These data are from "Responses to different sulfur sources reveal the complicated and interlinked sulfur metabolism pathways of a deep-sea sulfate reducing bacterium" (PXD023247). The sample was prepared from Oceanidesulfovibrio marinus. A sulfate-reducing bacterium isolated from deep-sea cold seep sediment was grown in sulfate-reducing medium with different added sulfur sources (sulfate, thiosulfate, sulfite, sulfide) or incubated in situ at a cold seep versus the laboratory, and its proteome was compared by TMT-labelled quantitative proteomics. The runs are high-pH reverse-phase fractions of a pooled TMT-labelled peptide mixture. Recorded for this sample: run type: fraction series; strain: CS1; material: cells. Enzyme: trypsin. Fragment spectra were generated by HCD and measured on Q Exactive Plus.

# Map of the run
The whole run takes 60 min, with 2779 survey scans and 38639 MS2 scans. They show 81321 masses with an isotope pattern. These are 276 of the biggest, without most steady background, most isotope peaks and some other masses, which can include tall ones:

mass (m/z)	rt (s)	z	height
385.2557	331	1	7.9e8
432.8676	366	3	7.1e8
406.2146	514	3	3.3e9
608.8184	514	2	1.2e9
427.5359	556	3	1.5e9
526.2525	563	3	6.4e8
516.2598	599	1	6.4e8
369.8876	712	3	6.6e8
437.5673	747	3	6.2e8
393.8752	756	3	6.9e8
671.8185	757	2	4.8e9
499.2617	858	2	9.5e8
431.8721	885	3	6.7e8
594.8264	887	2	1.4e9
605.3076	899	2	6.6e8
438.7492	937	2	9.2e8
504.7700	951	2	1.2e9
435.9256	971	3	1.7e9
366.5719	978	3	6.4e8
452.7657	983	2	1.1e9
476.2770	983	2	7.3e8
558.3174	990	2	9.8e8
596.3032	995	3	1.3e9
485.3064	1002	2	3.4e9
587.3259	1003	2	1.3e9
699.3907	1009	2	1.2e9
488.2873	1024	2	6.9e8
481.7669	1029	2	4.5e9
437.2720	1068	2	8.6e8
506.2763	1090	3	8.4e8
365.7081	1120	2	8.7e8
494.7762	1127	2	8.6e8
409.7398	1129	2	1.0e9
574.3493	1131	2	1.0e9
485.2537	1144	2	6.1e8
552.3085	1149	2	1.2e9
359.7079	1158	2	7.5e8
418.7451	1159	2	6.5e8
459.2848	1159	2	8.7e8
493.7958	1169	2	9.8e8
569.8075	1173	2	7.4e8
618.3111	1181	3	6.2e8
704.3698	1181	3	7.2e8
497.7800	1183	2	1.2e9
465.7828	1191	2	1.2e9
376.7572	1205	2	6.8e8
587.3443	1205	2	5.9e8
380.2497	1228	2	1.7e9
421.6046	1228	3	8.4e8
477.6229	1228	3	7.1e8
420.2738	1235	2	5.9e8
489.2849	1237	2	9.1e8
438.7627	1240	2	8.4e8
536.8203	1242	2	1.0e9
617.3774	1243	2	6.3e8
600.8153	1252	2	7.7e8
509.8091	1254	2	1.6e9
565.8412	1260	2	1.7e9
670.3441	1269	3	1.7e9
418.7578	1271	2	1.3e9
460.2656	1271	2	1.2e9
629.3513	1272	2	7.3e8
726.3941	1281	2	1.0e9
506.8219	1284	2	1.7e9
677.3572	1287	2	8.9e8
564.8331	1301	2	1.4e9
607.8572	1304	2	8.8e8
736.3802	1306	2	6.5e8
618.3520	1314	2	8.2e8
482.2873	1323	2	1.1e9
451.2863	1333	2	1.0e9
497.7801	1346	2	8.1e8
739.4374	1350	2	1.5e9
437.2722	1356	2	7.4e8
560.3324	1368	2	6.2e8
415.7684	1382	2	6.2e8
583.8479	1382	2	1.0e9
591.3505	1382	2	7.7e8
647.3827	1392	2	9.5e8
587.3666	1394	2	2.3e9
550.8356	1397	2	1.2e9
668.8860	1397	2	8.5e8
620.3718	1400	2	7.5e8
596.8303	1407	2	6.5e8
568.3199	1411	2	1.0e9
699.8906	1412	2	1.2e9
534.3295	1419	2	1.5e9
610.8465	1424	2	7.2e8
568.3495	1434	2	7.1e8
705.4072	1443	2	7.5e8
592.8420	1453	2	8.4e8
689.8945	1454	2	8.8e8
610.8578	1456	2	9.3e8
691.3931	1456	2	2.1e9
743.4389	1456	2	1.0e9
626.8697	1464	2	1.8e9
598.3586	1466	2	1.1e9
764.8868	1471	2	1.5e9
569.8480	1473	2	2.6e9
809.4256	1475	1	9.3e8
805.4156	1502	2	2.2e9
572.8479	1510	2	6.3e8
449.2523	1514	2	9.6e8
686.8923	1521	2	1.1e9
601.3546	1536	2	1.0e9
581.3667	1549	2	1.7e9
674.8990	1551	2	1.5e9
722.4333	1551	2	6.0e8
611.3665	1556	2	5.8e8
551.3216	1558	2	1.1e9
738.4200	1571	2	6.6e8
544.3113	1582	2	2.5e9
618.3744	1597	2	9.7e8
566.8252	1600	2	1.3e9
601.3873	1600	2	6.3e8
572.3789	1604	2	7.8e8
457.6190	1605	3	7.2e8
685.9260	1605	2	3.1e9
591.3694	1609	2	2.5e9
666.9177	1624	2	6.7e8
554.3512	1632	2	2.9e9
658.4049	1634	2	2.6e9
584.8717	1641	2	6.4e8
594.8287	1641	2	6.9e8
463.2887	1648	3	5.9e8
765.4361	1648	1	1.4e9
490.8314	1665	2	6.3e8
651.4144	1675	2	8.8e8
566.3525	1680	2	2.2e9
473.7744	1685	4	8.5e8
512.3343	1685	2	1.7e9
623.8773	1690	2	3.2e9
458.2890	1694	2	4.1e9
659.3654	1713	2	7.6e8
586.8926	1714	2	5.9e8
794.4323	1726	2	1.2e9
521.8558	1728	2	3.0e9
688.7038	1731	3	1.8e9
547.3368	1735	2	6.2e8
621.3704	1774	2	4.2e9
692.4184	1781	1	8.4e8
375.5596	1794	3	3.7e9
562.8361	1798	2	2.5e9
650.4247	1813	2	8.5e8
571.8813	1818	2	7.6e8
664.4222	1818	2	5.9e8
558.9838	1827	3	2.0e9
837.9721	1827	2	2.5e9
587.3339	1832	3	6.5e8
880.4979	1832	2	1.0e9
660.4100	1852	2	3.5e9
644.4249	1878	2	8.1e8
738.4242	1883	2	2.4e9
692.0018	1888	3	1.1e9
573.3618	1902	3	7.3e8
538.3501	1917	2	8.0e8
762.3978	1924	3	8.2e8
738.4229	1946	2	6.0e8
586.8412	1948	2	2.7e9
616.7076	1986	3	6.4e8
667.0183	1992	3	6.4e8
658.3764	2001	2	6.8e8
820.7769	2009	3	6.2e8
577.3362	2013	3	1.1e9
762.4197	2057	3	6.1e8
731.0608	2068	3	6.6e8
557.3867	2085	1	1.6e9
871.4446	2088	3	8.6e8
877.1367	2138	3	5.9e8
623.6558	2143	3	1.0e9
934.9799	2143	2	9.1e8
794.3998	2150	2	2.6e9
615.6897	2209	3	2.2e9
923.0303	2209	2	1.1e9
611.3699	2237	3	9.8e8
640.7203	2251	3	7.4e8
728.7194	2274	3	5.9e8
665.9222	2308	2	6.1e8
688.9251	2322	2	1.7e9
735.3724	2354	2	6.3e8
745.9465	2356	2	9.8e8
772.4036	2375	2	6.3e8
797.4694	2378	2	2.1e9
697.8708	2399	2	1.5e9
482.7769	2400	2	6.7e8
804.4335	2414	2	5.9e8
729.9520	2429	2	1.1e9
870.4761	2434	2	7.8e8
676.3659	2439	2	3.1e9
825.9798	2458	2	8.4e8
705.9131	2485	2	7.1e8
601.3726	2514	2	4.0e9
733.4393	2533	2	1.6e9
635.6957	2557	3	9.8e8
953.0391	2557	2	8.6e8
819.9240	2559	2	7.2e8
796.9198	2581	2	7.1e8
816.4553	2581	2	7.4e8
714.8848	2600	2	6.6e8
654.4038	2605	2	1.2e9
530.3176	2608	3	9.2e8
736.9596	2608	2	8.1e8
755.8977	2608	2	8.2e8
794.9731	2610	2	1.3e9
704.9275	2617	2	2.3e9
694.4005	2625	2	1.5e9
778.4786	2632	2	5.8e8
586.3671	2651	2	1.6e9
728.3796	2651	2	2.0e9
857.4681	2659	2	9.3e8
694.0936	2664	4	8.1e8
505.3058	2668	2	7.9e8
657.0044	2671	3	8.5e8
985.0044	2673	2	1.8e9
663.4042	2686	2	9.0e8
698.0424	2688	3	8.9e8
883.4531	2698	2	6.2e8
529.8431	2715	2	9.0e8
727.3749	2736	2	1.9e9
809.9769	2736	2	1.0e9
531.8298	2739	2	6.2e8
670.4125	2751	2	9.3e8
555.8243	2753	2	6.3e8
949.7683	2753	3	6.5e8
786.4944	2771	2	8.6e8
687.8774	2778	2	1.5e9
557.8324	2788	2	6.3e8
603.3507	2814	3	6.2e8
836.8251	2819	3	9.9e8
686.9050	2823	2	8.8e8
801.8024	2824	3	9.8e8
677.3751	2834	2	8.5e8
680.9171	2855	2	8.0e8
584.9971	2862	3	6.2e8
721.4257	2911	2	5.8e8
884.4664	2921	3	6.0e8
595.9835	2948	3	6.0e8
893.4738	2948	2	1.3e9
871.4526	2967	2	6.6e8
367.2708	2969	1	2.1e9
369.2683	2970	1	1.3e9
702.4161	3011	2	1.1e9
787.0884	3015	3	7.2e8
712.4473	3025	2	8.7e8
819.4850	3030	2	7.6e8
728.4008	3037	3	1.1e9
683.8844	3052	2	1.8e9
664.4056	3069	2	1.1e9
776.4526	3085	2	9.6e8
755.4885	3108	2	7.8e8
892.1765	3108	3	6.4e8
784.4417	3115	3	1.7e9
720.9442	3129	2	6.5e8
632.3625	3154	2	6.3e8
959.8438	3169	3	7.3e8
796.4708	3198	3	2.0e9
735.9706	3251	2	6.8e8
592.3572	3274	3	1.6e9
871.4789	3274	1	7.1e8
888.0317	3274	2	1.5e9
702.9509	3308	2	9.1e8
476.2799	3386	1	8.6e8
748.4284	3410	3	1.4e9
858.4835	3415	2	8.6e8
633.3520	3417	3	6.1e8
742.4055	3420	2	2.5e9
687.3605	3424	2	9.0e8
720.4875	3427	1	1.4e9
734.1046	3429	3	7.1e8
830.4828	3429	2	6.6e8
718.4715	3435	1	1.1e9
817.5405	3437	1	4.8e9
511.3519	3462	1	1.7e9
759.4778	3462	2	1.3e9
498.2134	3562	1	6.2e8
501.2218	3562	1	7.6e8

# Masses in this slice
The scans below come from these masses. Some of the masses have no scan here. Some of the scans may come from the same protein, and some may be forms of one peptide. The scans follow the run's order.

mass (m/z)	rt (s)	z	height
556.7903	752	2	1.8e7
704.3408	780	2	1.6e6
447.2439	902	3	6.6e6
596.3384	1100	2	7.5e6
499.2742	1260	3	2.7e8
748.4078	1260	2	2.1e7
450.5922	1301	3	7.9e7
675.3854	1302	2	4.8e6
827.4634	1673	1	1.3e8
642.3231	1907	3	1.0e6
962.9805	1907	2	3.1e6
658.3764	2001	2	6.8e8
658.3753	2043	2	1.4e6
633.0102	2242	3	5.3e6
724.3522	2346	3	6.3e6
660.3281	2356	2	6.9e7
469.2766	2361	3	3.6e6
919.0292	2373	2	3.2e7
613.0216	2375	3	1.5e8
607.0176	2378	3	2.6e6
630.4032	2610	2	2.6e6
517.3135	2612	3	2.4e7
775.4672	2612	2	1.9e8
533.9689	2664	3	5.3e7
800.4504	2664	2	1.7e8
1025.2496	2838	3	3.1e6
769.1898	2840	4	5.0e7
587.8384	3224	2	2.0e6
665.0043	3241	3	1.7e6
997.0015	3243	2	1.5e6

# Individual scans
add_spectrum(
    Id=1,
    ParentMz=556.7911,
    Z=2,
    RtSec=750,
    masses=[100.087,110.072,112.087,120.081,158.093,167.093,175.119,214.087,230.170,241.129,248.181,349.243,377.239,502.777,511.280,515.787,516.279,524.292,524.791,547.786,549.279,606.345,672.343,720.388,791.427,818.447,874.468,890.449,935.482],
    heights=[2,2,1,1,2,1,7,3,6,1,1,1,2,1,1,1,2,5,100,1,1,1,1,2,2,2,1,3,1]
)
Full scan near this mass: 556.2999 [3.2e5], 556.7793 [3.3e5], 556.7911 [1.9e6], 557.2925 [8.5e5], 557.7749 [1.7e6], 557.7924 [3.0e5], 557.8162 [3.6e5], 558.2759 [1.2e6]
What each peak is:
y1+ +R: 175.119
b1+ +(tmt)-F: 377.239
b3+ +TQ: 606.345
b4+ +N: 720.388
b5+ +A: 791.427
y1-NH3+: 158.093
y6-CH4SO+: 672.343
b6-CH4SO+: 874.468
a1+: 349.243
precursor-CH4SO++: 524.791
precursor-H2O++: 547.786
imm R-NH3: 112.087
imm F: 120.081
whole tag: 230.170
Assignment: (tmt)-FTQNAM(ox)R
Confidence: fairly confident

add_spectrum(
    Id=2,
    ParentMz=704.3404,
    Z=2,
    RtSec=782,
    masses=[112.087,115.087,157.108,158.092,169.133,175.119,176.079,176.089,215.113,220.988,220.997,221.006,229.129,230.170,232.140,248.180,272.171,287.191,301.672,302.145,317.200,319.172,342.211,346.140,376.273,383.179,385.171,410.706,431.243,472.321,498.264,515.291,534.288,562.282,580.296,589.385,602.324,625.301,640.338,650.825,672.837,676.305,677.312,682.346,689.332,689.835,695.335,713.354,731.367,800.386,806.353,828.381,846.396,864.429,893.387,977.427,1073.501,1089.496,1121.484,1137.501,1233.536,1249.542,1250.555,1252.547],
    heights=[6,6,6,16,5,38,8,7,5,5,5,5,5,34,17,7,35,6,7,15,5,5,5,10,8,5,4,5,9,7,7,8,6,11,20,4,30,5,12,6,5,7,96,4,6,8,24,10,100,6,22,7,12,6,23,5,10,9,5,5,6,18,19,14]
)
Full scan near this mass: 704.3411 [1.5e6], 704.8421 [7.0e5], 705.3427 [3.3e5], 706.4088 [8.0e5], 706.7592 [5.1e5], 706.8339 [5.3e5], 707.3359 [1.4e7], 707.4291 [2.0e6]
What each peak is:
y1+ +R: 175.119
y2+ +G: 232.140
y3+ +S: 319.172
y5+ +PV: 515.291
y6+ +S: 602.324
y7+ +E: 731.367
y8+ +N(deam): 846.396
y9+ +M: 977.427
y11+ +GS: 1121.484
b1+ +(tmt)-G: 287.191
b3+ +GS: 431.243
b4+ +M: 562.282
b5+ +N(deam): 677.312
b6+ +E: 806.353
b7+ +S: 893.387
b9+ +PV: 1089.496
y1-H2O+: 157.108
y1-NH3+: 158.092
y2-NH3+: 215.113
y3-NH3+: 302.145
y5-NH3+: 498.264
y7-H2O+: 713.354
y8-H2O+: 828.381
a4+: 534.288
precursor-H2O++: 695.335
imm R-NH3: 112.087
whole tag: 230.170
Assignment: (tmt)-GGSMN(deam)ESPVSGR
Confidence: confident

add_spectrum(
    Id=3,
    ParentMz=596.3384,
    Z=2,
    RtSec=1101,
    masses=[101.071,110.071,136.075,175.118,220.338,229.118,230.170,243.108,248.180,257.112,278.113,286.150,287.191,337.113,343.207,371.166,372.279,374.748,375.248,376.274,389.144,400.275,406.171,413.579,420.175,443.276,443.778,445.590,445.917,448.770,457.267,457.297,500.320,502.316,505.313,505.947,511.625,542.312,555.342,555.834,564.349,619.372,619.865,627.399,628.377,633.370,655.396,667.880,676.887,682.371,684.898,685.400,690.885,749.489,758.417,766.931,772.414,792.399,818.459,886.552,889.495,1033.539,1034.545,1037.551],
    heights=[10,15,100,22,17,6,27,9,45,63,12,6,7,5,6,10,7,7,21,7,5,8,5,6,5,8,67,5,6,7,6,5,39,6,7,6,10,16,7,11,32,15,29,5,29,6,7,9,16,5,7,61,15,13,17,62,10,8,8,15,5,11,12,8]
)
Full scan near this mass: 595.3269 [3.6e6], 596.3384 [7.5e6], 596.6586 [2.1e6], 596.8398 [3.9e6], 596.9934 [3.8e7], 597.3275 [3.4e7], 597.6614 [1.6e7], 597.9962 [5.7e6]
What each peak is:
y1+ +R: 175.118
y7+: 792.399
b1+ +(tmt)-G: 287.191
b2+ +I: 400.275
b3+ +G: 457.297
b5+ +PT: 655.396
b6+ +Y: 818.459
b7+ +A: 889.495
y2-NH3+: 286.150
a2+: 372.279
a5+: 627.399
imm Q: 101.071
imm Y: 136.075
whole tag: 230.170
Assignment: (tmt)-GIGPTYAQR
Confidence: confident

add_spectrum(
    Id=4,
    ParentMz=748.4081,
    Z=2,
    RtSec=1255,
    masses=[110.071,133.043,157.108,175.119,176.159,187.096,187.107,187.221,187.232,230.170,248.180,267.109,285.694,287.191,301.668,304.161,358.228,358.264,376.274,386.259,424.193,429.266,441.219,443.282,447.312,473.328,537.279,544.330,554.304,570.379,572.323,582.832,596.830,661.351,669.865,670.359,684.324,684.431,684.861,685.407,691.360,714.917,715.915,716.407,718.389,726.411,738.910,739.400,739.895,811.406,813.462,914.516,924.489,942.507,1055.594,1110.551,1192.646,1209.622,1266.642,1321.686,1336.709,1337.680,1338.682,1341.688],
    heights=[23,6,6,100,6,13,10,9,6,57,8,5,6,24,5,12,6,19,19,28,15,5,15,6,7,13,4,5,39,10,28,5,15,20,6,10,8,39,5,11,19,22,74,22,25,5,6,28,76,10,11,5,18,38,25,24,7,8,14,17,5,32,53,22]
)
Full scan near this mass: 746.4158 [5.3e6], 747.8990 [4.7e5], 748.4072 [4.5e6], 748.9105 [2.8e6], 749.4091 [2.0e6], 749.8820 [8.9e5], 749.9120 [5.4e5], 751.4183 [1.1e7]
What each peak is:
y1+ +R: 175.119
y2+ +E: 304.161
y3+ +H: 441.219
y4+ +I: 554.304
y6+ +QE: 811.406
y7+ +L: 924.489
y9+ +GE: 1110.551
y10+ +V: 1209.622
b1+ +(tmt)-G: 287.191
b2+ +V: 386.259
b3+ +G: 443.282
b4+ +E: 572.323
b5+ +L: 685.407
b6+ +Q: 813.462
b7+ +E: 942.507
b8+ +I: 1055.594
b9+ +H: 1192.646
b9++: 596.830
b10+ +E: 1321.686
b10++: 661.351
y1-H2O+: 157.108
y3-NH3+: 424.193
y4-NH3+: 537.279
a2+: 358.264
a4+: 544.330
a7+: 914.516
precursor-H2O++: 739.400
precursor-NH3++: 739.895
internal HE: 267.109
imm H: 110.071
whole tag: 230.170
Assignment: (tmt)-GVGELQEIHER
Confidence: confident

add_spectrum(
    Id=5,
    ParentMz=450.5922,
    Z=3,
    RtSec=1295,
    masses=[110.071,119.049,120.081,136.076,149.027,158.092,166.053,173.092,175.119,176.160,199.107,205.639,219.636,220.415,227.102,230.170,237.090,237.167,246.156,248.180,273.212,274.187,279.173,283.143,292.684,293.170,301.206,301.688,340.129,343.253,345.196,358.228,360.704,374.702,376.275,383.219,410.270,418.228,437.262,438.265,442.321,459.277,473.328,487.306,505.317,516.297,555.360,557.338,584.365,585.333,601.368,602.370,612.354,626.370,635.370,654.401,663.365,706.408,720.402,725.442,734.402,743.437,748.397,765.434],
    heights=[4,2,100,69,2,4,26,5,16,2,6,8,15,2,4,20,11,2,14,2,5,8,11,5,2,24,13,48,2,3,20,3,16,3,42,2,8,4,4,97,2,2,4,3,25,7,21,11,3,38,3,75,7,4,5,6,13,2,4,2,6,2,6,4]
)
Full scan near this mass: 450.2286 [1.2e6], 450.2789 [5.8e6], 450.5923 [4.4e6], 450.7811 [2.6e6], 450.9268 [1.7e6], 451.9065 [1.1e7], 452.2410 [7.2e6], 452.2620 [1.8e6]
What each peak is:
y1+ +K(tmt): 376.275
y2+ +E: 505.317
y3+ +P: 602.370
y3++: 301.688
y4+ +Y: 765.434
y4++: 383.219
b1+ +(tmt)-A: 301.206
b2+ +H: 438.265
b2++: 219.636
b3+ +F: 585.333
b3++: 293.170
b4+ +Y: 748.397
b4++: 374.702
y2-H2O+: 487.306
y3-H2O+: 584.365
y3-H2O++: 292.684
a1+: 273.212
a2+: 410.270
a3+: 557.338
a4+: 720.402
internal PE-CO: 199.107
internal PE: 227.102
imm H: 110.071
imm F: 120.081
imm Y: 136.076
whole tag: 230.170
Assignment: (tmt)-AHFYPEK(tmt)
Confidence: confident

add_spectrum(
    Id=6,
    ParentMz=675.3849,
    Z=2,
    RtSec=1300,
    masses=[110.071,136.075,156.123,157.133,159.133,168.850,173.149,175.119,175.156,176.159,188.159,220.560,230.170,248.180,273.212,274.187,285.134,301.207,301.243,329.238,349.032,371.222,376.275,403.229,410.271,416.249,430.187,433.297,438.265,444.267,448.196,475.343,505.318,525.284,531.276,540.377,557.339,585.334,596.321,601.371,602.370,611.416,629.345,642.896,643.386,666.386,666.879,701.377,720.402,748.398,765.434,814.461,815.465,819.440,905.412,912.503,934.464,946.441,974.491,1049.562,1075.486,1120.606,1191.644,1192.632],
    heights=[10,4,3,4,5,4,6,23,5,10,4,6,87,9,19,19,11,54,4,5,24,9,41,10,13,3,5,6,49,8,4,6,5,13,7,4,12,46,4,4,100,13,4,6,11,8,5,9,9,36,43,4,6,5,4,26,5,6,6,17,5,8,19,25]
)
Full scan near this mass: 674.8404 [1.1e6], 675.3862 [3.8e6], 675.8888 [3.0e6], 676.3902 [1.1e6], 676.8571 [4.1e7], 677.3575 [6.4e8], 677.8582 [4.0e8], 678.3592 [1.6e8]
Same neutral mass as scan 5, in a different charge state and at about the same time. Recurring here: that scan's b1+, b2+, b3+, b4+, y1+, y2+, y3+ and y4+.
What each peak is:
y1+ +K(tmt): 376.275
y2+ +E: 505.318
y3+ +P: 602.370
y4+ +Y: 765.434
y5+ +F: 912.503
y6+ +H: 1049.562
y6++: 525.284
b1+ +(tmt)-A: 301.207
b2+ +H: 438.265
b3+ +F: 585.334
b4+ +Y: 748.398
b6+ +PE: 974.491
a1+: 273.212
a2+: 410.271
a3+: 557.339
a4+: 720.402
internal HF: 285.134
internal HFY: 448.196
imm H: 110.071
imm Y: 136.075
whole tag: 230.170
Assignment: (tmt)-AHFYPEK(tmt)
Confidence: confident

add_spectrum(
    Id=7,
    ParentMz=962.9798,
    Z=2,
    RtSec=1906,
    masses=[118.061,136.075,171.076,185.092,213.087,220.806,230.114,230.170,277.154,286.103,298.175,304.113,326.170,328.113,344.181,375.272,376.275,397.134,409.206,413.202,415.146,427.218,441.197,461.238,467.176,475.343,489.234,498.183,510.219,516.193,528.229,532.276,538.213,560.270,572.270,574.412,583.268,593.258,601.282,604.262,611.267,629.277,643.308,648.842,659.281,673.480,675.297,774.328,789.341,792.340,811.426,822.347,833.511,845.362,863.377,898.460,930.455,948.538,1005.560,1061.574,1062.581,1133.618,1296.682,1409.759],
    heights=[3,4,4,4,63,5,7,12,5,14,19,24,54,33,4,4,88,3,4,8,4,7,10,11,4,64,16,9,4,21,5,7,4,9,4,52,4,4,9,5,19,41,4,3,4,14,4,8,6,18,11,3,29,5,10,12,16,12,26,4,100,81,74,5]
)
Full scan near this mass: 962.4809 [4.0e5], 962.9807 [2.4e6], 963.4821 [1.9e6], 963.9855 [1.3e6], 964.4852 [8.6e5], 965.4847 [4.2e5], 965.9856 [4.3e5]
What each peak is:
y1+ +K(tmt): 376.275
y2+ +V: 475.343
y3+ +V: 574.412
y4+ +V: 673.480
y5+ +C(cam): 833.511
y6+ +D: 948.538
y7+ +G: 1005.560
y8+ +G: 1062.581
y9+ +A: 1133.618
y10+ +Y: 1296.682
y10++: 648.842
y11+ +I: 1409.759
y13++ +PD: 811.426
b3+ +TSD: 304.113
b5+ +PD: 516.193
b6+ +I: 629.277
b7+ +Y: 792.340
b8+ +A: 863.377
b2-H2O+: 171.076
b3-H2O+: 286.103
b5-H2O+: 498.183
b6-H2O+: 611.267
b7-H2O+: 774.328
b8-H2O+: 845.362
a6+: 601.282
internal DP-CO: 185.092
internal DP: 213.087
internal IY: 277.154
internal PDI: 326.170
internal DPD: 328.113
internal SDPD: 415.146
internal DPDI: 441.197
internal PDIY: 489.234
internal PDIYA: 560.270
imm Y: 136.075
whole tag: 230.170
Assignment: TSDPDIYAGGDC(cam)VVVK(tmt)
Confidence: confident

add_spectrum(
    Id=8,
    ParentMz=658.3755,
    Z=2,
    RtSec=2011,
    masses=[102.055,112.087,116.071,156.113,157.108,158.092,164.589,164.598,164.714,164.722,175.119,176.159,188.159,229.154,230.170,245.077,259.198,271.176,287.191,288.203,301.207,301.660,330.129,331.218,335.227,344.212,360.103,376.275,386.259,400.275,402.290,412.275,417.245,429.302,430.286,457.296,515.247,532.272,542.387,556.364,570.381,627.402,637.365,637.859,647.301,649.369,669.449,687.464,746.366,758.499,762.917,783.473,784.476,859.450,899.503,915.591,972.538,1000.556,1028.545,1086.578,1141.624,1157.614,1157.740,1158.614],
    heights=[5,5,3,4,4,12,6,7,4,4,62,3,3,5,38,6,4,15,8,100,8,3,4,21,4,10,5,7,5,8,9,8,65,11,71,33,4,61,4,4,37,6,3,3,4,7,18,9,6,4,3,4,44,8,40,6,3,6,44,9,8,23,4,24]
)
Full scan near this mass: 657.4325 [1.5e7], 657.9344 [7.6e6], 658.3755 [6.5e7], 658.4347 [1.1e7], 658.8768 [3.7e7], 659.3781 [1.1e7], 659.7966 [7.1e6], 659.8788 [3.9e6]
What each peak is:
y1+ +R: 175.119
y2+ +L: 288.203
y3+ +E: 417.245
y4+ +D: 532.272
y5+ +D: 647.301
y6+ +V: 746.366
y7+ +I: 859.450
y8+ +I: 972.538
b1+ +(tmt)-G: 287.191
b2+ +G: 344.212
b3+ +I: 457.296
b4+ +I: 570.381
b5+ +V: 669.449
b6+ +D: 784.476
b7+ +D: 899.503
b8+ +E: 1028.545
b9+ +L: 1141.624
y1-H2O+: 157.108
y1-NH3+: 158.092
y2-NH3+: 271.176
y4-NH3+: 515.247
a1+: 259.198
a3+: 429.302
a4+: 542.387
a8+: 1000.556
precursor-H2O++: 649.369
internal DE: 245.077
internal VDD: 330.129
internal DDE: 360.103
imm E: 102.055
imm R-NH3: 112.087
whole tag: 230.170
Assignment: (tmt)-GGIIVDDELR
Confidence: confident
Another precursor seems to contribute: (tmt)-AVGVAPTLK(tmt), 2+, precursor 657.43. Ions: y1+ 376.275, b2+ 400.275, b4+ 556.364, b5+ 627.402, y4+ 687.464, y5+ 758.499

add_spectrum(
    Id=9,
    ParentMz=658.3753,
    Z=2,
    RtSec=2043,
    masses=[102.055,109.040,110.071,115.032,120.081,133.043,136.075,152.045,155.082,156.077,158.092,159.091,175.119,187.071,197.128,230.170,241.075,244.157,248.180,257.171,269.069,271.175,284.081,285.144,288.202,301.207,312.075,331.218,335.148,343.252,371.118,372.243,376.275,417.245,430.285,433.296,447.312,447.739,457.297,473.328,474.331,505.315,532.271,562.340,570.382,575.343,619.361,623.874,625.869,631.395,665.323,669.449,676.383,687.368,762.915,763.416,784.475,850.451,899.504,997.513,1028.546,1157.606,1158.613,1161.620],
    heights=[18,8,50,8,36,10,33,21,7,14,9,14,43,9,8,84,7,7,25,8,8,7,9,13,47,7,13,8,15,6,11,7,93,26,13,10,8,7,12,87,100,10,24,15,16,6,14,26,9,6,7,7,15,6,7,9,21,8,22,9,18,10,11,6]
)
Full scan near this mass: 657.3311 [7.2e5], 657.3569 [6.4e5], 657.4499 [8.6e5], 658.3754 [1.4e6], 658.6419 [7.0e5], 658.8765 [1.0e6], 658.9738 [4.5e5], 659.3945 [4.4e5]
The same precursor as scan 8. The peaks in common include that scan's b5+, b6+, b7+, b8+, y1+, y2+, y3+ and y4+.
What each peak is:
y1+ +R: 175.119
y2+ +L: 288.202
y3+ +E: 417.245
y4+ +D: 532.271
b3+ +(tmt)-GGI: 457.297
b4+ +I: 570.382
b5+ +V: 669.449
b6+ +D: 784.475
b7+ +D: 899.504
b8+ +E: 1028.546
y1-NH3+: 158.092
y2-NH3+: 271.175
imm E: 102.055
whole tag: 230.170
Assignment: (tmt)-GGIIVDDELR
Confidence: confident

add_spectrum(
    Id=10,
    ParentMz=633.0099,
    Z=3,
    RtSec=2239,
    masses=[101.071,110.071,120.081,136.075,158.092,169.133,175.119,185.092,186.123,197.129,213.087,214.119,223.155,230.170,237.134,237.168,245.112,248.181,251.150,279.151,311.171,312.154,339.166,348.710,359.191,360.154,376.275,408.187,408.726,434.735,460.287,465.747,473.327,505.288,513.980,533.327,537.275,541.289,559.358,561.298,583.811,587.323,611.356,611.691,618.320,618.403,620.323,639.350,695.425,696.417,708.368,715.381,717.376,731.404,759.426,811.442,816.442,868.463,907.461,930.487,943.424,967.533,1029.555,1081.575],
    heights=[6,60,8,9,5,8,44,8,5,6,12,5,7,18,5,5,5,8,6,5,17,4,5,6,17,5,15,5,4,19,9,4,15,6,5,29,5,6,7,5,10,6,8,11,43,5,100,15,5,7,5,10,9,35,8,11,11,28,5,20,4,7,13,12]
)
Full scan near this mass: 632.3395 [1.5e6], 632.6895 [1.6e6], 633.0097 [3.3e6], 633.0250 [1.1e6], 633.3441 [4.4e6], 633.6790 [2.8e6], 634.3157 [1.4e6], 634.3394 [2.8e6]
What each peak is:
y1+ +R: 175.119
y5+: 618.320
y6+ +I: 731.404
y7+ +H: 868.463
y7++: 434.735
y8+ +V: 967.533
y9+ +N: 1081.575
y9++: 541.289
y11++ +PV: 639.350
b4+: 620.323
b5+ +P: 717.376
b6+ +V: 816.442
b7+ +N: 930.487
b8+ +V: 1029.555
b9++ +H: 583.811
y1-NH3+: 158.092
internal PV-CO: 169.133
internal DP-CO: 185.092
internal VN-CO: 186.123
internal PV: 197.129
internal DP: 213.087
internal VN: 214.119
internal HI-CO: 223.155
internal VH: 237.134
internal HI: 251.150
internal PVN: 311.171
internal DPV: 312.154
internal FDP: 360.154
imm Q: 101.071
imm H: 110.071
imm F: 120.081
whole tag: 230.170
Assignment: (tmt)-AGFDPVNVHISQLDR
Confidence: confident
Another precursor seems to contribute: (tmt)-M(ox)PTLAVNIDHVATIR, 3+, precursor 632.69. Ions: y4+ 460.287, y5+ 559.358, y6+ 696.417, b5+ 759.426, y7+ 811.442

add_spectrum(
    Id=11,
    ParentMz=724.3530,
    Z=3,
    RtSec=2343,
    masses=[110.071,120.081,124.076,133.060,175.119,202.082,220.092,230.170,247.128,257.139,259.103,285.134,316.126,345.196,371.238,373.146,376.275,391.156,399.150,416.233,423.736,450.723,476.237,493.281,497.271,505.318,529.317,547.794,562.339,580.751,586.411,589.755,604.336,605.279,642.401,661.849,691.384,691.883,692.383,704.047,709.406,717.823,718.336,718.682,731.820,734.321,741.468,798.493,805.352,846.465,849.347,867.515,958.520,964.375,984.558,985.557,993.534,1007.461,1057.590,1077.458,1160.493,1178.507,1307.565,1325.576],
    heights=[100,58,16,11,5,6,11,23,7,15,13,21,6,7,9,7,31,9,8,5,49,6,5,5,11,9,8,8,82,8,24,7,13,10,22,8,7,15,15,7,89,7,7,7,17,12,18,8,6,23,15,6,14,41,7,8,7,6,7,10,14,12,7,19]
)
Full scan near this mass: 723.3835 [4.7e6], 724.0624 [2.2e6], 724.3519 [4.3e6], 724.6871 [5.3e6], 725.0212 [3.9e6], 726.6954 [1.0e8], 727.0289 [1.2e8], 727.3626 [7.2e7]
What each peak is:
y1+ +K(tmt): 376.275
y2+ +E: 505.318
y3+ +G: 562.339
y4+ +F: 709.406
y5+ +H: 846.465
y5++: 423.736
y6+ +F: 993.534
y6++: 497.271
y7++ +T: 547.794
y8++ +I: 604.336
y9++ +D: 661.849
b1+ +(tmt)-D: 345.196
b2+ +M: 476.237
b3+ +E: 605.279
b4+ +E: 734.321
b5+ +N(deam): 849.347
b6+ +D: 964.375
b7+ +I: 1077.458
b8+ +T: 1178.507
b9+ +F: 1325.576
b10++ +H: 731.820
b11++ +F: 805.352
y4-NH3+: 692.383
b8-H2O+: 1160.493
b9-H2O+: 1307.565
internal FH-CO: 257.139
internal FH: 285.134
imm H: 110.071
imm F: 120.081
whole tag: 230.170
Assignment: (tmt)-DMEEN(deam)DITFHFGEK(tmt)
Confidence: confident

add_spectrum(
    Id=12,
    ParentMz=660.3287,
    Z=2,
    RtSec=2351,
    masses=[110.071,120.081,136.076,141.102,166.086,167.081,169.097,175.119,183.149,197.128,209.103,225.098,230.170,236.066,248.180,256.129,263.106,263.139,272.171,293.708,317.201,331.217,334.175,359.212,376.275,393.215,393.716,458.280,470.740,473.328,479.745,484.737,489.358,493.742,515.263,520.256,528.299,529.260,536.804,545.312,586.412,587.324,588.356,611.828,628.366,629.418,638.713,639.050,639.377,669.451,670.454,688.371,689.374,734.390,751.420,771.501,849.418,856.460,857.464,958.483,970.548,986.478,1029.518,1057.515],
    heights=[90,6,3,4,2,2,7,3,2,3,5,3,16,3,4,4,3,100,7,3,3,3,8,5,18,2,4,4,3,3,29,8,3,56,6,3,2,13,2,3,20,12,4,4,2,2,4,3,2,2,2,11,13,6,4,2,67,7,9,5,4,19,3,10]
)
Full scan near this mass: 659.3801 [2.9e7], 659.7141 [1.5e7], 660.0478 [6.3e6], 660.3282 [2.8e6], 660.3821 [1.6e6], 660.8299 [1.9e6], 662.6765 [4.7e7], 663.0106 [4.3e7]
What each peak is:
y1+ +F: 166.086
y2+ +P: 263.139
y3+ +A: 334.175
b1+ +(tmt)-E: 359.212
b2+ +V: 458.280
b3+ +E: 587.324
b4+ +F: 734.390
b5+ +D: 849.418
b6+ +H: 986.478
b6++: 493.742
b7+ +A: 1057.515
b7++: 529.260
b6-H2O++: 484.737
b7-H2O++: 520.256
a1+: 331.217
a6+: 958.483
a7+: 1029.518
internal AP-CO: 141.102
internal AP: 169.097
internal HA: 209.103
imm H: 110.071
imm F: 120.081
whole tag: 230.170
Assignment: (tmt)-EVEFDHAPF
Confidence: confident

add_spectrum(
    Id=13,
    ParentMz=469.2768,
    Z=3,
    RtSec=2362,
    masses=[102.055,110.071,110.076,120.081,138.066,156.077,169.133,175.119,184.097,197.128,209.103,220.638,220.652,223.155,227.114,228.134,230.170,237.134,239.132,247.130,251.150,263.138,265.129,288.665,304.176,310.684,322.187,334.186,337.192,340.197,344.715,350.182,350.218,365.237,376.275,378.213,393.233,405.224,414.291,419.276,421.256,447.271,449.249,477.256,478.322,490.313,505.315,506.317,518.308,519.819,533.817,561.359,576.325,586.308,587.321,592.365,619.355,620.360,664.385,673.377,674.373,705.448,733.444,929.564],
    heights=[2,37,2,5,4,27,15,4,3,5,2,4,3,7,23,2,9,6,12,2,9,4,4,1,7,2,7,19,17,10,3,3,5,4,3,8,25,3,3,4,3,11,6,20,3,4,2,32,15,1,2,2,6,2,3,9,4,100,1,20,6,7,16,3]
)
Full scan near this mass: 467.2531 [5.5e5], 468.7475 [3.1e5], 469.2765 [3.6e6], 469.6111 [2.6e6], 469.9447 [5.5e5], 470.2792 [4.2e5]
What each peak is:
y1+ +H: 156.077
y2+ +A: 227.114
y3+ +I: 340.197
y4+ +H: 477.256
y4++: 239.132
y5+ +V: 576.325
y5++: 288.665
y6+ +P: 673.377
y6++: 337.192
b1+ +(tmt)-Y: 393.233
b2+ +L: 506.317
b3+ +N: 620.360
b4+ +I: 733.444
b6+ +PV: 929.564
b7++ +H: 533.817
y1-H2O+: 138.066
y2-H2O+: 209.103
y3-H2O+: 322.187
a1+: 365.237
a2+: 478.322
a3+: 592.365
a4+: 705.448
internal PV-CO: 169.133
internal PV: 197.128
internal HI-CO: 223.155
internal LN: 228.134
internal VH: 237.134
internal HI: 251.150
internal PVH: 334.186
internal VHI: 350.218
internal VHIA: 421.256
internal IPVH: 447.271
internal PVHIA: 518.308
imm H: 110.071
whole tag: 230.170
Assignment: (tmt)-YLNIPVHIAH
Confidence: confident

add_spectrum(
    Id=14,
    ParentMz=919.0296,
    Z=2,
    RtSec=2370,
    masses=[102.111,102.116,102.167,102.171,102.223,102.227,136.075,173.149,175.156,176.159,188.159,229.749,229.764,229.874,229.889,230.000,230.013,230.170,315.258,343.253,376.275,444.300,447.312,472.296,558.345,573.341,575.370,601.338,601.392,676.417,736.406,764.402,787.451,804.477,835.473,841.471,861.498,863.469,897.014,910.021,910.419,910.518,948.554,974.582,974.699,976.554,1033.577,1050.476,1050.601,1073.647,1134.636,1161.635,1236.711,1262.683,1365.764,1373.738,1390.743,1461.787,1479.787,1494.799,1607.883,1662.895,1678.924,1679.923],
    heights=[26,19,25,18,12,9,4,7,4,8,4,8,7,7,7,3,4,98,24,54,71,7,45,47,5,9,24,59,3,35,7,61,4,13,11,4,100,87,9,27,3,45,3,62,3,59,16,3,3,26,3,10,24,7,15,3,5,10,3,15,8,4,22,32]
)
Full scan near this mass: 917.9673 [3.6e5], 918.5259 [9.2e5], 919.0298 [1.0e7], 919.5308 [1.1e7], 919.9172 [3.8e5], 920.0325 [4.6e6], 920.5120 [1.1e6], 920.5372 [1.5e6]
What each peak is:
y1+ +K(tmt): 376.275
y2+ +A: 447.312
y3+ +Q: 575.370
y4+ +T: 676.417
y5+ +Q: 804.477
y6+ +G: 861.498
y7+ +I: 974.582
y8+ +V: 1073.647
y9+ +Y: 1236.711
y10+ +E: 1365.764
y11+ +E: 1494.799
b1+ +(tmt)-L: 343.253
b2+ +E: 472.296
b3+ +E: 601.338
b4+ +Y: 764.402
b5+ +V: 863.469
b6+ +I: 976.554
b7+ +G: 1033.577
b8+ +Q: 1161.635
b9+ +T: 1262.683
b10+ +Q: 1390.743
b11+ +A: 1461.787
y3-NH3+: 558.345
y5-NH3+: 787.451
a1+: 315.258
a2+: 444.300
a3+: 573.341
a4+: 736.406
a5+: 835.473
a6+: 948.554
precursor-H2O++: 910.021
precursor-NH3++: 910.518
imm Y: 136.075
whole tag: 230.170
Assignment: (tmt)-LEEYVIGQTQAK(tmt)
Confidence: confident

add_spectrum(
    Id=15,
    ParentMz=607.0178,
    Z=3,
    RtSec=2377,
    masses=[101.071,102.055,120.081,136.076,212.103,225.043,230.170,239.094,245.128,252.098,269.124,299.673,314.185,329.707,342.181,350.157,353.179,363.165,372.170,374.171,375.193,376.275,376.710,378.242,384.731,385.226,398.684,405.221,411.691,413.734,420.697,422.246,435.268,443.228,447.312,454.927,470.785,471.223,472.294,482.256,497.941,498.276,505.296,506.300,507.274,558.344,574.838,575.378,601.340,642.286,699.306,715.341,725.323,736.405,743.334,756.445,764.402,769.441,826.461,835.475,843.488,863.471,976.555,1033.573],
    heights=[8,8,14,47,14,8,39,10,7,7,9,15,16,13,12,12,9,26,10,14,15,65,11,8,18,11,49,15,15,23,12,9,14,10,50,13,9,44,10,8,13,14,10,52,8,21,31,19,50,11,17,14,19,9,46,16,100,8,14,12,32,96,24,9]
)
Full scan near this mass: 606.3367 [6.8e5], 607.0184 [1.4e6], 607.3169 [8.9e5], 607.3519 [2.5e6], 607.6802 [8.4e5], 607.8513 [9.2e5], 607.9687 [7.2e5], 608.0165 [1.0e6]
Relative to scan 14, this peptide measures about 18.01 Da lighter. Shared peaks include that scan's b2+, b3+, b4+, b5+, b6+, b7+, y1+ and y2+. Moved by the same mass: scan 14's y6+ to 843.488.
What each peak is:
y1+ +K(tmt): 376.275
y2+ +A: 447.312
y4++ +T(-h2o)Q: 329.707
y6+ +GQ: 843.488
y6++: 422.246
b2+ +(tmt)-LE: 472.294
b3+ +E: 601.340
b4+ +Y: 764.402
b5+ +V: 863.471
b6+ +I: 976.555
b7+ +G: 1033.573
y3-NH3+: 558.344
y5-NH3+: 769.441
y5-H2O++: 384.731
y5-NH3++: 385.226
y6-NH3+: 826.461
y6-NH3++: 413.734
a4+: 736.405
a5+: 835.475
internal QT(-h2o): 212.103
internal GQT(-h2o): 269.124
imm Q: 101.071
imm E: 102.055
imm Y: 136.076
whole tag: 230.170
Assignment: (tmt)-LEEYVIGQT(-h2o)QAK(tmt)
Confidence: fairly confident

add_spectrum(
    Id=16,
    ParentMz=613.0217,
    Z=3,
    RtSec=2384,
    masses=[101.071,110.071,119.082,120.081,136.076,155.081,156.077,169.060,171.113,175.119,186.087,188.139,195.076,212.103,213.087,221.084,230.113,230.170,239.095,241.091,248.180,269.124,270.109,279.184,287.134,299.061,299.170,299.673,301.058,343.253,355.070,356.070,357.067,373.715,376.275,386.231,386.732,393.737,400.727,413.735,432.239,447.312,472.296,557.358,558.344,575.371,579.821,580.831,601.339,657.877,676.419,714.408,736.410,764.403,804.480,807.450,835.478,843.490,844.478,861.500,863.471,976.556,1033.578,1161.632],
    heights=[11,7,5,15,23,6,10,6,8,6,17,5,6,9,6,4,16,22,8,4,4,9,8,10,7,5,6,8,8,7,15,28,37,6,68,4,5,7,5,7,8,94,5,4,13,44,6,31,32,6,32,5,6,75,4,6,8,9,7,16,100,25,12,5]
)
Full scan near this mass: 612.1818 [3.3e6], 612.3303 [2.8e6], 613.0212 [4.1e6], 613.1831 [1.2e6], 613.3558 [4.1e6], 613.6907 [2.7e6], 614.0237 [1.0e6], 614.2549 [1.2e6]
The same neutral mass as scan 14, in a different charge state and at about the same time. The peaks in common include that scan's b7+, b8+, y1+, y2+, y3+, y4+, y5+ and y6+.
What each peak is:
y1+ +K(tmt): 376.275
y2+ +A: 447.312
y3+ +Q: 575.371
y4+ +T: 676.419
y5+ +Q: 804.480
y6+ +G: 861.500
b1+ +(tmt)-L: 343.253
b2+ +E: 472.296
b3+ +E: 601.339
b4+ +Y: 764.403
b5+ +V: 863.471
b6+ +I: 976.556
b7+ +G: 1033.578
b8+ +Q: 1161.632
y3-H2O+: 557.358
y3-NH3+: 558.344
y5-H2O++: 393.737
y6-H2O+: 843.490
y6-NH3+: 844.478
a4+: 736.410
a5+: 835.478
internal IG: 171.113
internal GQ: 186.087
internal QT-H2O: 212.103
internal QT: 230.113
internal GQT-H2O: 269.124
internal GQT: 287.134
internal IGQ: 299.170
imm Q: 101.071
imm Y: 136.076
whole tag: 230.170
Assignment: (tmt)-LEEYVIGQTQAK(tmt)
Confidence: confident

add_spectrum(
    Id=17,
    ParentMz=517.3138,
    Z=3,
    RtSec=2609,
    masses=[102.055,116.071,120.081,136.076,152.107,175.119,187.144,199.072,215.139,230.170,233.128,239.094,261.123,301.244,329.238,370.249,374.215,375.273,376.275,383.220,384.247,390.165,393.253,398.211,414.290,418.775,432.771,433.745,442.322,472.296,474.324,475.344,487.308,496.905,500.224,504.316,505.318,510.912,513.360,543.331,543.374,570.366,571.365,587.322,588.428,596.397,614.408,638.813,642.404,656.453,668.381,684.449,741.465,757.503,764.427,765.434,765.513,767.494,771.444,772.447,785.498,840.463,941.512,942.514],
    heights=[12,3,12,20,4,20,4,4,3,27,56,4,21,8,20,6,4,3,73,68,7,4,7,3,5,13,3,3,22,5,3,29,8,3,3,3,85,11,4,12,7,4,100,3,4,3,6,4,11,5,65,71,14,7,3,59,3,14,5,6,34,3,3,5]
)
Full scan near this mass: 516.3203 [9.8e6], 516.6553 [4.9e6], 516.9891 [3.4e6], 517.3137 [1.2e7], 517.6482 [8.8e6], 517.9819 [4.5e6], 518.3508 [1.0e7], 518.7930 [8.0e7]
What each peak is:
y1+ +K(tmt): 376.275
y2+ +E: 505.318
y3+ +Y: 668.381
y4+ +P: 765.434
y4++: 383.220
y5++ +T: 433.745
b1+ +(tmt)-V: 329.238
b2+ +L: 442.322
b3+ +E: 571.365
b4+ +L: 684.449
b5+ +T: 785.498
y2-H2O+: 487.308
y4-H2O++: 374.215
b5-H2O+: 767.494
a1+: 301.244
a3+: 543.374
a4+: 656.453
a5+: 757.503
internal LT-CO: 187.144
internal LT: 215.139
internal PY-CO: 233.128
internal PY: 261.123
internal PYE: 390.165
imm E: 102.055
imm Y: 136.076
whole tag: 230.170
Assignment: (tmt)-VLELTPYEK(tmt)
Confidence: confident

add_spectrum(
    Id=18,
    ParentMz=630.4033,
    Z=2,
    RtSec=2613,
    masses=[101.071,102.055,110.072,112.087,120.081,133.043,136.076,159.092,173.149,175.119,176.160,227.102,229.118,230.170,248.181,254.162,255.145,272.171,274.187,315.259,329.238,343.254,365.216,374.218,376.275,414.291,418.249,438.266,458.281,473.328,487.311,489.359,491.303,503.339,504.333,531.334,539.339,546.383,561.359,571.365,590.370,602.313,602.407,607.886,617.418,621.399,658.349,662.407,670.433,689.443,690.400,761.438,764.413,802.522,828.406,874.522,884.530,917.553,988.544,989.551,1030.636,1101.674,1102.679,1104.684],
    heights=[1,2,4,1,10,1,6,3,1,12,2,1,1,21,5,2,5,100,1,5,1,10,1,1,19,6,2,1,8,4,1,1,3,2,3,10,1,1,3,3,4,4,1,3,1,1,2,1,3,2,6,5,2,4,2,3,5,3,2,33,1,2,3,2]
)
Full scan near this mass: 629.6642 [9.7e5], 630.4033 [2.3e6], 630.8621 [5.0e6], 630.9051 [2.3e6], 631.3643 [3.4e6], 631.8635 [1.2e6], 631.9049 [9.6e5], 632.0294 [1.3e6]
What each peak is:
y1+ +K(tmt): 376.275
y2+ +D: 491.303
y3+ +V: 590.370
y4+ +V: 689.443
y5+ +L: 802.522
y6+ +D: 917.553
b1+ +(tmt)-L: 343.254
b2+ +D: 458.281
b3+ +L: 571.365
b4+ +V: 670.433
b6+ +VD: 884.530
a1+: 315.259
precursor-H2O++: 621.399
whole tag: 230.170
Assignment: (tmt)-LDLVVDK(tmt)
Confidence: confident

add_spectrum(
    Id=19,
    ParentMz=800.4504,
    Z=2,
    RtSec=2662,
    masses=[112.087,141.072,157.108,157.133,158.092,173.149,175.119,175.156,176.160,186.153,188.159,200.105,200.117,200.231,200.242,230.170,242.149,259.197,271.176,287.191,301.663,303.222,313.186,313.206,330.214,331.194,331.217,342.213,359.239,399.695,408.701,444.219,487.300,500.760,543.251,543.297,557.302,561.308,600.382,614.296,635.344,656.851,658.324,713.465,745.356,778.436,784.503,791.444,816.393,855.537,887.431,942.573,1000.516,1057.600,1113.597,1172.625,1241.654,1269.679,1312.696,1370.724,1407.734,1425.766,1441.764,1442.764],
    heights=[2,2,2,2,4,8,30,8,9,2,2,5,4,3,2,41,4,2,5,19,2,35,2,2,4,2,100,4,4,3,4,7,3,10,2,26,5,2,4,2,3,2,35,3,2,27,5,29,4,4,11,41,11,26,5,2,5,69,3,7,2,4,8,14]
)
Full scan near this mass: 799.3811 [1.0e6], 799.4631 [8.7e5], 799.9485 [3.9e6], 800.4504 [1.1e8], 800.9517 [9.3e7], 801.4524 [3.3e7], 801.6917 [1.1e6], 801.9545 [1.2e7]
What each peak is:
y1+ +R: 175.119
y3+ +AL: 359.239
y4+ +Q: 487.300
y5+ +L: 600.382
y6+ +L: 713.465
y7+ +A: 784.503
y8+ +A: 855.537
y9+ +S: 942.573
y10+ +D: 1057.600
y11+ +D: 1172.625
y12+ +P: 1269.679
y12++: 635.344
b1+ +(tmt)-T: 331.217
b3+ +PD: 543.297
b4+ +D: 658.324
b5+ +S: 745.356
b6+ +A: 816.393
b7+ +A: 887.431
b8+ +L: 1000.516
b9+ +L: 1113.597
b10+ +Q: 1241.654
b11+ +A: 1312.696
b12+ +L: 1425.766
y1-H2O+: 157.108
y1-NH3+: 158.092
y2-NH3+: 271.176
y3-NH3+: 342.213
a1+: 303.222
precursor-H2O++: 791.444
internal QA: 200.105
internal LQ: 242.149
internal LQA: 313.186
imm R-NH3: 112.087
whole tag: 230.170
Assignment: (tmt)-TPDDSAALLQALR
Confidence: confident

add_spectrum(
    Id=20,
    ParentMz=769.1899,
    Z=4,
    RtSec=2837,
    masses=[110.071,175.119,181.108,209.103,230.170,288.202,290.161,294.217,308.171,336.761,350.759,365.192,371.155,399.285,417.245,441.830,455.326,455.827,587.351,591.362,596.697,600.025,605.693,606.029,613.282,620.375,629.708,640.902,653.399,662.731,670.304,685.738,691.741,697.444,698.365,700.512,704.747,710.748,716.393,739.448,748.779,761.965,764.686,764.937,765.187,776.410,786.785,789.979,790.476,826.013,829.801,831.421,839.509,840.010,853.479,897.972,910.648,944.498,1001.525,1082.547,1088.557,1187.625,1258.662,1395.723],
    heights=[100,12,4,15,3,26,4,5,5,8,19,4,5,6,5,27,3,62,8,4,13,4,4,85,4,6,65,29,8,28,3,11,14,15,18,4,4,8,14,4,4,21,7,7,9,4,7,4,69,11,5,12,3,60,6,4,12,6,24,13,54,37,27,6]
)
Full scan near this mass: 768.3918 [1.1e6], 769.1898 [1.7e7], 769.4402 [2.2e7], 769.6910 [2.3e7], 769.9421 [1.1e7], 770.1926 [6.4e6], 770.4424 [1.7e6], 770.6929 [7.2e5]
What each peak is:
y1+ +R: 175.119
y2+ +I: 288.202
y3+ +E: 417.245
y5+ +AV: 587.351
y6+ +E: 716.393
y7+ +D: 831.421
y8+ +L: 944.498
y9+ +G: 1001.525
y10+ +S: 1088.557
y11+ +V: 1187.625
y12+ +A: 1258.662
y13+ +H: 1395.723
y13++: 698.365
y15++ +GV: 776.410
y21++: 1082.547
b1++ +(tmt)-K(tmt): 294.217
b2+ +L: 700.512
b2++: 350.759
b3++ +P: 399.285
b4+ +I: 910.648
b4++: 455.827
b8++: 640.902
b9++ +L: 697.444
b10++ +E: 761.965
b11++ +G: 790.476
b12++ +V: 840.010
b13+++ +H: 606.029
b14+++ +A: 629.708
b15+++ +V: 662.731
b16+++ +S: 691.741
b17+++ +G: 710.748
b19+++ +LD: 786.785
b20+++ +E: 829.801
b21+++ +A: 853.479
precursor-H2O++++: 764.686
precursor-NH3++++: 764.937
internal HA-CO: 181.108
internal HA: 209.103
internal VHA: 308.171
internal GVHA: 365.192
internal PGTD: 371.155
internal PGTDLE: 613.282
imm H: 110.071
whole tag: 230.170
precursor-NH3++++ isotope: 765.187
Assignment: (tmt)-K(tmt)LPIPGTDLEGVHAVSGLDEAVEIR
Confidence: confident

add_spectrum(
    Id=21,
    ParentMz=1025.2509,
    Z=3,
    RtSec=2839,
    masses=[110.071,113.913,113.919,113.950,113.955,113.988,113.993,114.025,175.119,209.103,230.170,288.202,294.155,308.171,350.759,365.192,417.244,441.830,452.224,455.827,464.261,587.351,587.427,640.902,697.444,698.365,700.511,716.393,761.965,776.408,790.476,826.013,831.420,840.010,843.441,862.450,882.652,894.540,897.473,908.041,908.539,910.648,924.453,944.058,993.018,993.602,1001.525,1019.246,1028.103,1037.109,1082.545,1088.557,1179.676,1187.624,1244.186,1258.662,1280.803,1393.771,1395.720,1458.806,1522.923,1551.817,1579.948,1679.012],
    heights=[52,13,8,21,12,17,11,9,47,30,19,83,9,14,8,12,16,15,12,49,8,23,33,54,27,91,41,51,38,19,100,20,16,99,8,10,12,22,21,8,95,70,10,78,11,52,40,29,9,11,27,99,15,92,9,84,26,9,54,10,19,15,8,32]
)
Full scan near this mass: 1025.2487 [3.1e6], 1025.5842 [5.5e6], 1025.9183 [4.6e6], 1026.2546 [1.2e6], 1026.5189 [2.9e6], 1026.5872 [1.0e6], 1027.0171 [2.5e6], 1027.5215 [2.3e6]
Same neutral mass as scan 20, in a different charge state and at about the same time. The peaks in common include scan 20's y9+, y10+, y11+, y12+, y13+, y13++, y15++ and y21++.
What each peak is:
y1+ +R: 175.119
y2+ +I: 288.202
y3+ +E: 417.244
y5+ +AV: 587.351
y6+ +E: 716.393
y7+ +D: 831.420
y9+ +GL: 1001.525
y10+ +S: 1088.557
y11+ +V: 1187.624
y12+ +A: 1258.662
y13+ +H: 1395.720
y13++: 698.365
y15+ +GV: 1551.817
y15++: 776.408
y17++ +LE: 897.473
y21++: 1082.545
b1+ +(tmt)-K(tmt): 587.427
b2+ +L: 700.511
b2++: 350.759
b4+ +PI: 910.648
b4++: 455.827
b8+: 1280.803
b8++: 640.902
b9++ +L: 697.444
b10+ +E: 1522.923
b10++: 761.965
b11+ +G: 1579.948
b11++: 790.476
b12+ +V: 1679.012
b12++: 840.010
b13++ +H: 908.539
b14++ +A: 944.058
b16++ +VS: 1037.109
b19++ +GLD: 1179.676
b20++ +E: 1244.186
b23++ +AVE: 1393.771
b16-H2O++: 1028.103
a4+: 882.652
precursor-H2O+++: 1019.246
internal HA: 209.103
internal GVH: 294.155
internal VHA: 308.171
internal GVHA: 365.192
imm H: 110.071
whole tag: 230.170
Assignment: (tmt)-K(tmt)LPIPGTDLEGVHAVSGLDEAVEIR
Confidence: confident

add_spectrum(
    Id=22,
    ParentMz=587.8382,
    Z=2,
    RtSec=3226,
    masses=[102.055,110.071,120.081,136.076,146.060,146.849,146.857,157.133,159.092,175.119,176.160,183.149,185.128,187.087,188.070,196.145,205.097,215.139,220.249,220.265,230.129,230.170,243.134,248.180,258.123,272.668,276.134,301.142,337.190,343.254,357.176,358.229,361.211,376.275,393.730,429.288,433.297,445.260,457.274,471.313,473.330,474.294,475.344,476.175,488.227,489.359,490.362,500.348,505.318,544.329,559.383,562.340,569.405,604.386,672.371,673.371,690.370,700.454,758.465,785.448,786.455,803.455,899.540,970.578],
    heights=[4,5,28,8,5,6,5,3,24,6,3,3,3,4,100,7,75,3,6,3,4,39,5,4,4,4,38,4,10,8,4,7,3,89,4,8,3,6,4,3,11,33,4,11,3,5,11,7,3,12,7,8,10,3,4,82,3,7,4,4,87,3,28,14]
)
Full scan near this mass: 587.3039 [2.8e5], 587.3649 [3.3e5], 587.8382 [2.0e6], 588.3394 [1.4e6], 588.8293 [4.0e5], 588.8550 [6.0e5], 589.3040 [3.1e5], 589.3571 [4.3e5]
What each peak is:
y1+ +W: 205.097
y2+ +A: 276.134
b1+ +(tmt)-Q: 358.229
b2+ +S: 445.260
b3+ +V: 544.329
b4+ +E: 673.371
b5+ +L: 786.455
b6+ +L: 899.540
b7+ +A: 970.578
y1-H2O+: 187.087
y2-H2O+: 258.123
a5+: 758.465
internal LA-CO: 157.133
internal LA: 185.128
internal EL-CO: 215.139
internal EL: 243.134
imm E: 102.055
imm W: 159.092
whole tag: 230.170
Assignment: (tmt)-QSVELLAW
Confidence: confident

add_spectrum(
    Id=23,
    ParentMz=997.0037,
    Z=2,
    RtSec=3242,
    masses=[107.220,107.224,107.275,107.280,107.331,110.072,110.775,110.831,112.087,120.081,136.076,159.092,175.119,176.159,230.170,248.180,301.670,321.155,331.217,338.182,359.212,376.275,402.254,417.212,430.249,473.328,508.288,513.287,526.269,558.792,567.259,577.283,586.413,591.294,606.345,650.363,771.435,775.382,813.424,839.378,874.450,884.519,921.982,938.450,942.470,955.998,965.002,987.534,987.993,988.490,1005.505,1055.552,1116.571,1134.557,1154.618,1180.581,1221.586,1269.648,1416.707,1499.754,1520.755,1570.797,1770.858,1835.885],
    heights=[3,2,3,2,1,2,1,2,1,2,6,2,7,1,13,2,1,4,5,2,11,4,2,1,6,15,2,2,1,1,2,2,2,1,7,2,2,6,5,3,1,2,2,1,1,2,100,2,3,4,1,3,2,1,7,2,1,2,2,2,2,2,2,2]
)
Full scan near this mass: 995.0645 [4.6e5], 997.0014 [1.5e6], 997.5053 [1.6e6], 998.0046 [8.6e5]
What each peak is:
y1+ +R: 175.119
y2+ +Y: 338.182
y4+ +GI: 508.288
y6+ +AA: 650.363
y7+ +Y: 813.424
y8+ +E: 942.470
y9+ +L: 1055.552
y10+ +V: 1154.618
y11+ +D: 1269.648
y12+ +F: 1416.707
b1+ +(tmt)-E: 359.212
b2+ +A: 430.249
b3+ +M(ox): 577.283
b5+ +FD: 839.378
b6+ +V: 938.450
b8+ +LE: 1180.581
y2-NH3+: 321.155
y13-CH4SO+: 1499.754
y14-CH4SO+: 1570.797
b3-CH4SO+: 513.287
b5-CH4SO+: 775.382
b6-CH4SO+: 874.450
b7-CH4SO+: 987.534
b8-CH4SO+: 1116.571
a1+: 331.217
a2+: 402.254
precursor-CH4SO++: 965.002
precursor-H2O++: 987.993
precursor-NH3++: 988.490
imm R-NH3: 112.087
imm F: 120.081
imm Y: 136.076
whole tag: 230.170
Assignment: (tmt)-EAM(ox)FDVLEYAAGIYR
Confidence: confident

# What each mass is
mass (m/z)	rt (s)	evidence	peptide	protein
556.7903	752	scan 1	(tmt)-FTQNAM(ox)R	clpX
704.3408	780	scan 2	(tmt)-GGSMN(deam)ESPVSGR	pyrC
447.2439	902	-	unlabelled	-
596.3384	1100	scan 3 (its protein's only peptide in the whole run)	(tmt)-GIGPTYAQR	ATP-dependent RecD-like DNA helicase (A0A6P1ZDU4) (rests on one peptide)
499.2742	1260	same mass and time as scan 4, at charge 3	(tmt)-GVGELQEIHER	succinate dehydrogenase (A0A6P1ZEP4)
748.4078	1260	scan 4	(tmt)-GVGELQEIHER	succinate dehydrogenase (A0A6P1ZEP4)
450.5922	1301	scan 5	(tmt)-AHFYPEK(tmt)	Pyridine nucleotide-disulfide oxidoreductase (A0ABX6NGD9)
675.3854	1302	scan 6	(tmt)-AHFYPEK(tmt)	Pyridine nucleotide-disulfide oxidoreductase (A0ABX6NGD9)
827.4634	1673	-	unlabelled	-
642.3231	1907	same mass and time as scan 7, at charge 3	TSDPDIYAGGDC(cam)VVVK(tmt)	Pyridine nucleotide-disulfide oxidoreductase (A0ABX6NGD9)
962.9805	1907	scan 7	TSDPDIYAGGDC(cam)VVVK(tmt)	Pyridine nucleotide-disulfide oxidoreductase (A0ABX6NGD9)
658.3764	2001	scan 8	(tmt)-GGIIVDDELR	Pyridine nucleotide-disulfide oxidoreductase (A0ABX6NGD9)
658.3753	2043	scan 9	(tmt)-GGIIVDDELR	Pyridine nucleotide-disulfide oxidoreductase (A0ABX6NGD9)
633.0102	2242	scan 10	(tmt)-AGFDPVNVHISQLDR	Pyridine nucleotide-disulfide oxidoreductase (A0ABX6NGD9)
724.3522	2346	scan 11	(tmt)-DMEEN(deam)DITFHFGEK(tmt)	Pyridine nucleotide-disulfide oxidoreductase (A0ABX6NGD9)
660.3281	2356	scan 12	(tmt)-EVEFDHAPF	pyrC
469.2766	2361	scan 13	(tmt)-YLNIPVHIAH	pyrC
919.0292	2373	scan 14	(tmt)-LEEYVIGQTQAK(tmt)	clpX
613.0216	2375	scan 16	(tmt)-LEEYVIGQTQAK(tmt)	clpX
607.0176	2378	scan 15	(tmt)-LEEYVIGQT(-h2o)QAK(tmt)	clpX
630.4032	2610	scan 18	(tmt)-LDLVVDK(tmt)	Pyridine nucleotide-disulfide oxidoreductase (A0ABX6NGD9)
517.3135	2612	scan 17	(tmt)-VLELTPYEK(tmt)	pyrC
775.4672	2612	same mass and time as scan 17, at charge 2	(tmt)-VLELTPYEK(tmt)	pyrC
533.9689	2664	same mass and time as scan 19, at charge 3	(tmt)-TPDDSAALLQALR	pyrC
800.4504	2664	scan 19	(tmt)-TPDDSAALLQALR	pyrC
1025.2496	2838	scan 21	(tmt)-K(tmt)LPIPGTDLEGVHAVSGLDEAVEIR	Pyridine nucleotide-disulfide oxidoreductase (A0ABX6NGD9)
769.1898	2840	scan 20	(tmt)-K(tmt)LPIPGTDLEGVHAVSGLDEAVEIR	Pyridine nucleotide-disulfide oxidoreductase (A0ABX6NGD9)
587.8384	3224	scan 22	(tmt)-QSVELLAW	pyrC
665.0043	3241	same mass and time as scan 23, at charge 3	(tmt)-EAM(ox)FDVLEYAAGIYR	succinate dehydrogenase (A0A6P1ZEP4)
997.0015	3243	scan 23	(tmt)-EAM(ox)FDVLEYAAGIYR	succinate dehydrogenase (A0A6P1ZEP4)

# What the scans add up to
- Scans 1, 14, 15 and 16: 2 peptides of ATP-dependent Clp protease ATP-binding subunit ClpX (clpX, A0A6P1ZF81). These scans cover residues 70-81 and 346-352 of its 421 residues.
- Scans 2, 12, 13, 17, 19 and 22: 6 peptides of Dihydroorotase (pyrC, A0ABX6NHQ6). These scans cover residues 25-33, 189-200, 224-233, 238-245, 284-296 and 316-324 of its 422 residues.
- Scans 4 and 23: 2 peptides of succinate dehydrogenase (DQK91_19490, A0A6P1ZEP4). These scans cover residues 470-484 and 492-502 of its 612 residues.
- Scans 5, 6, 7, 8, 9, 10, 11, 18, 20 and 21: 7 peptides of Pyridine nucleotide-disulfide oxidoreductase (E8L03_12370, A0ABX6NGD9). These scans cover residues 126-150, 210-223, 273-298, 361-382 and 387-393 of its 570 residues.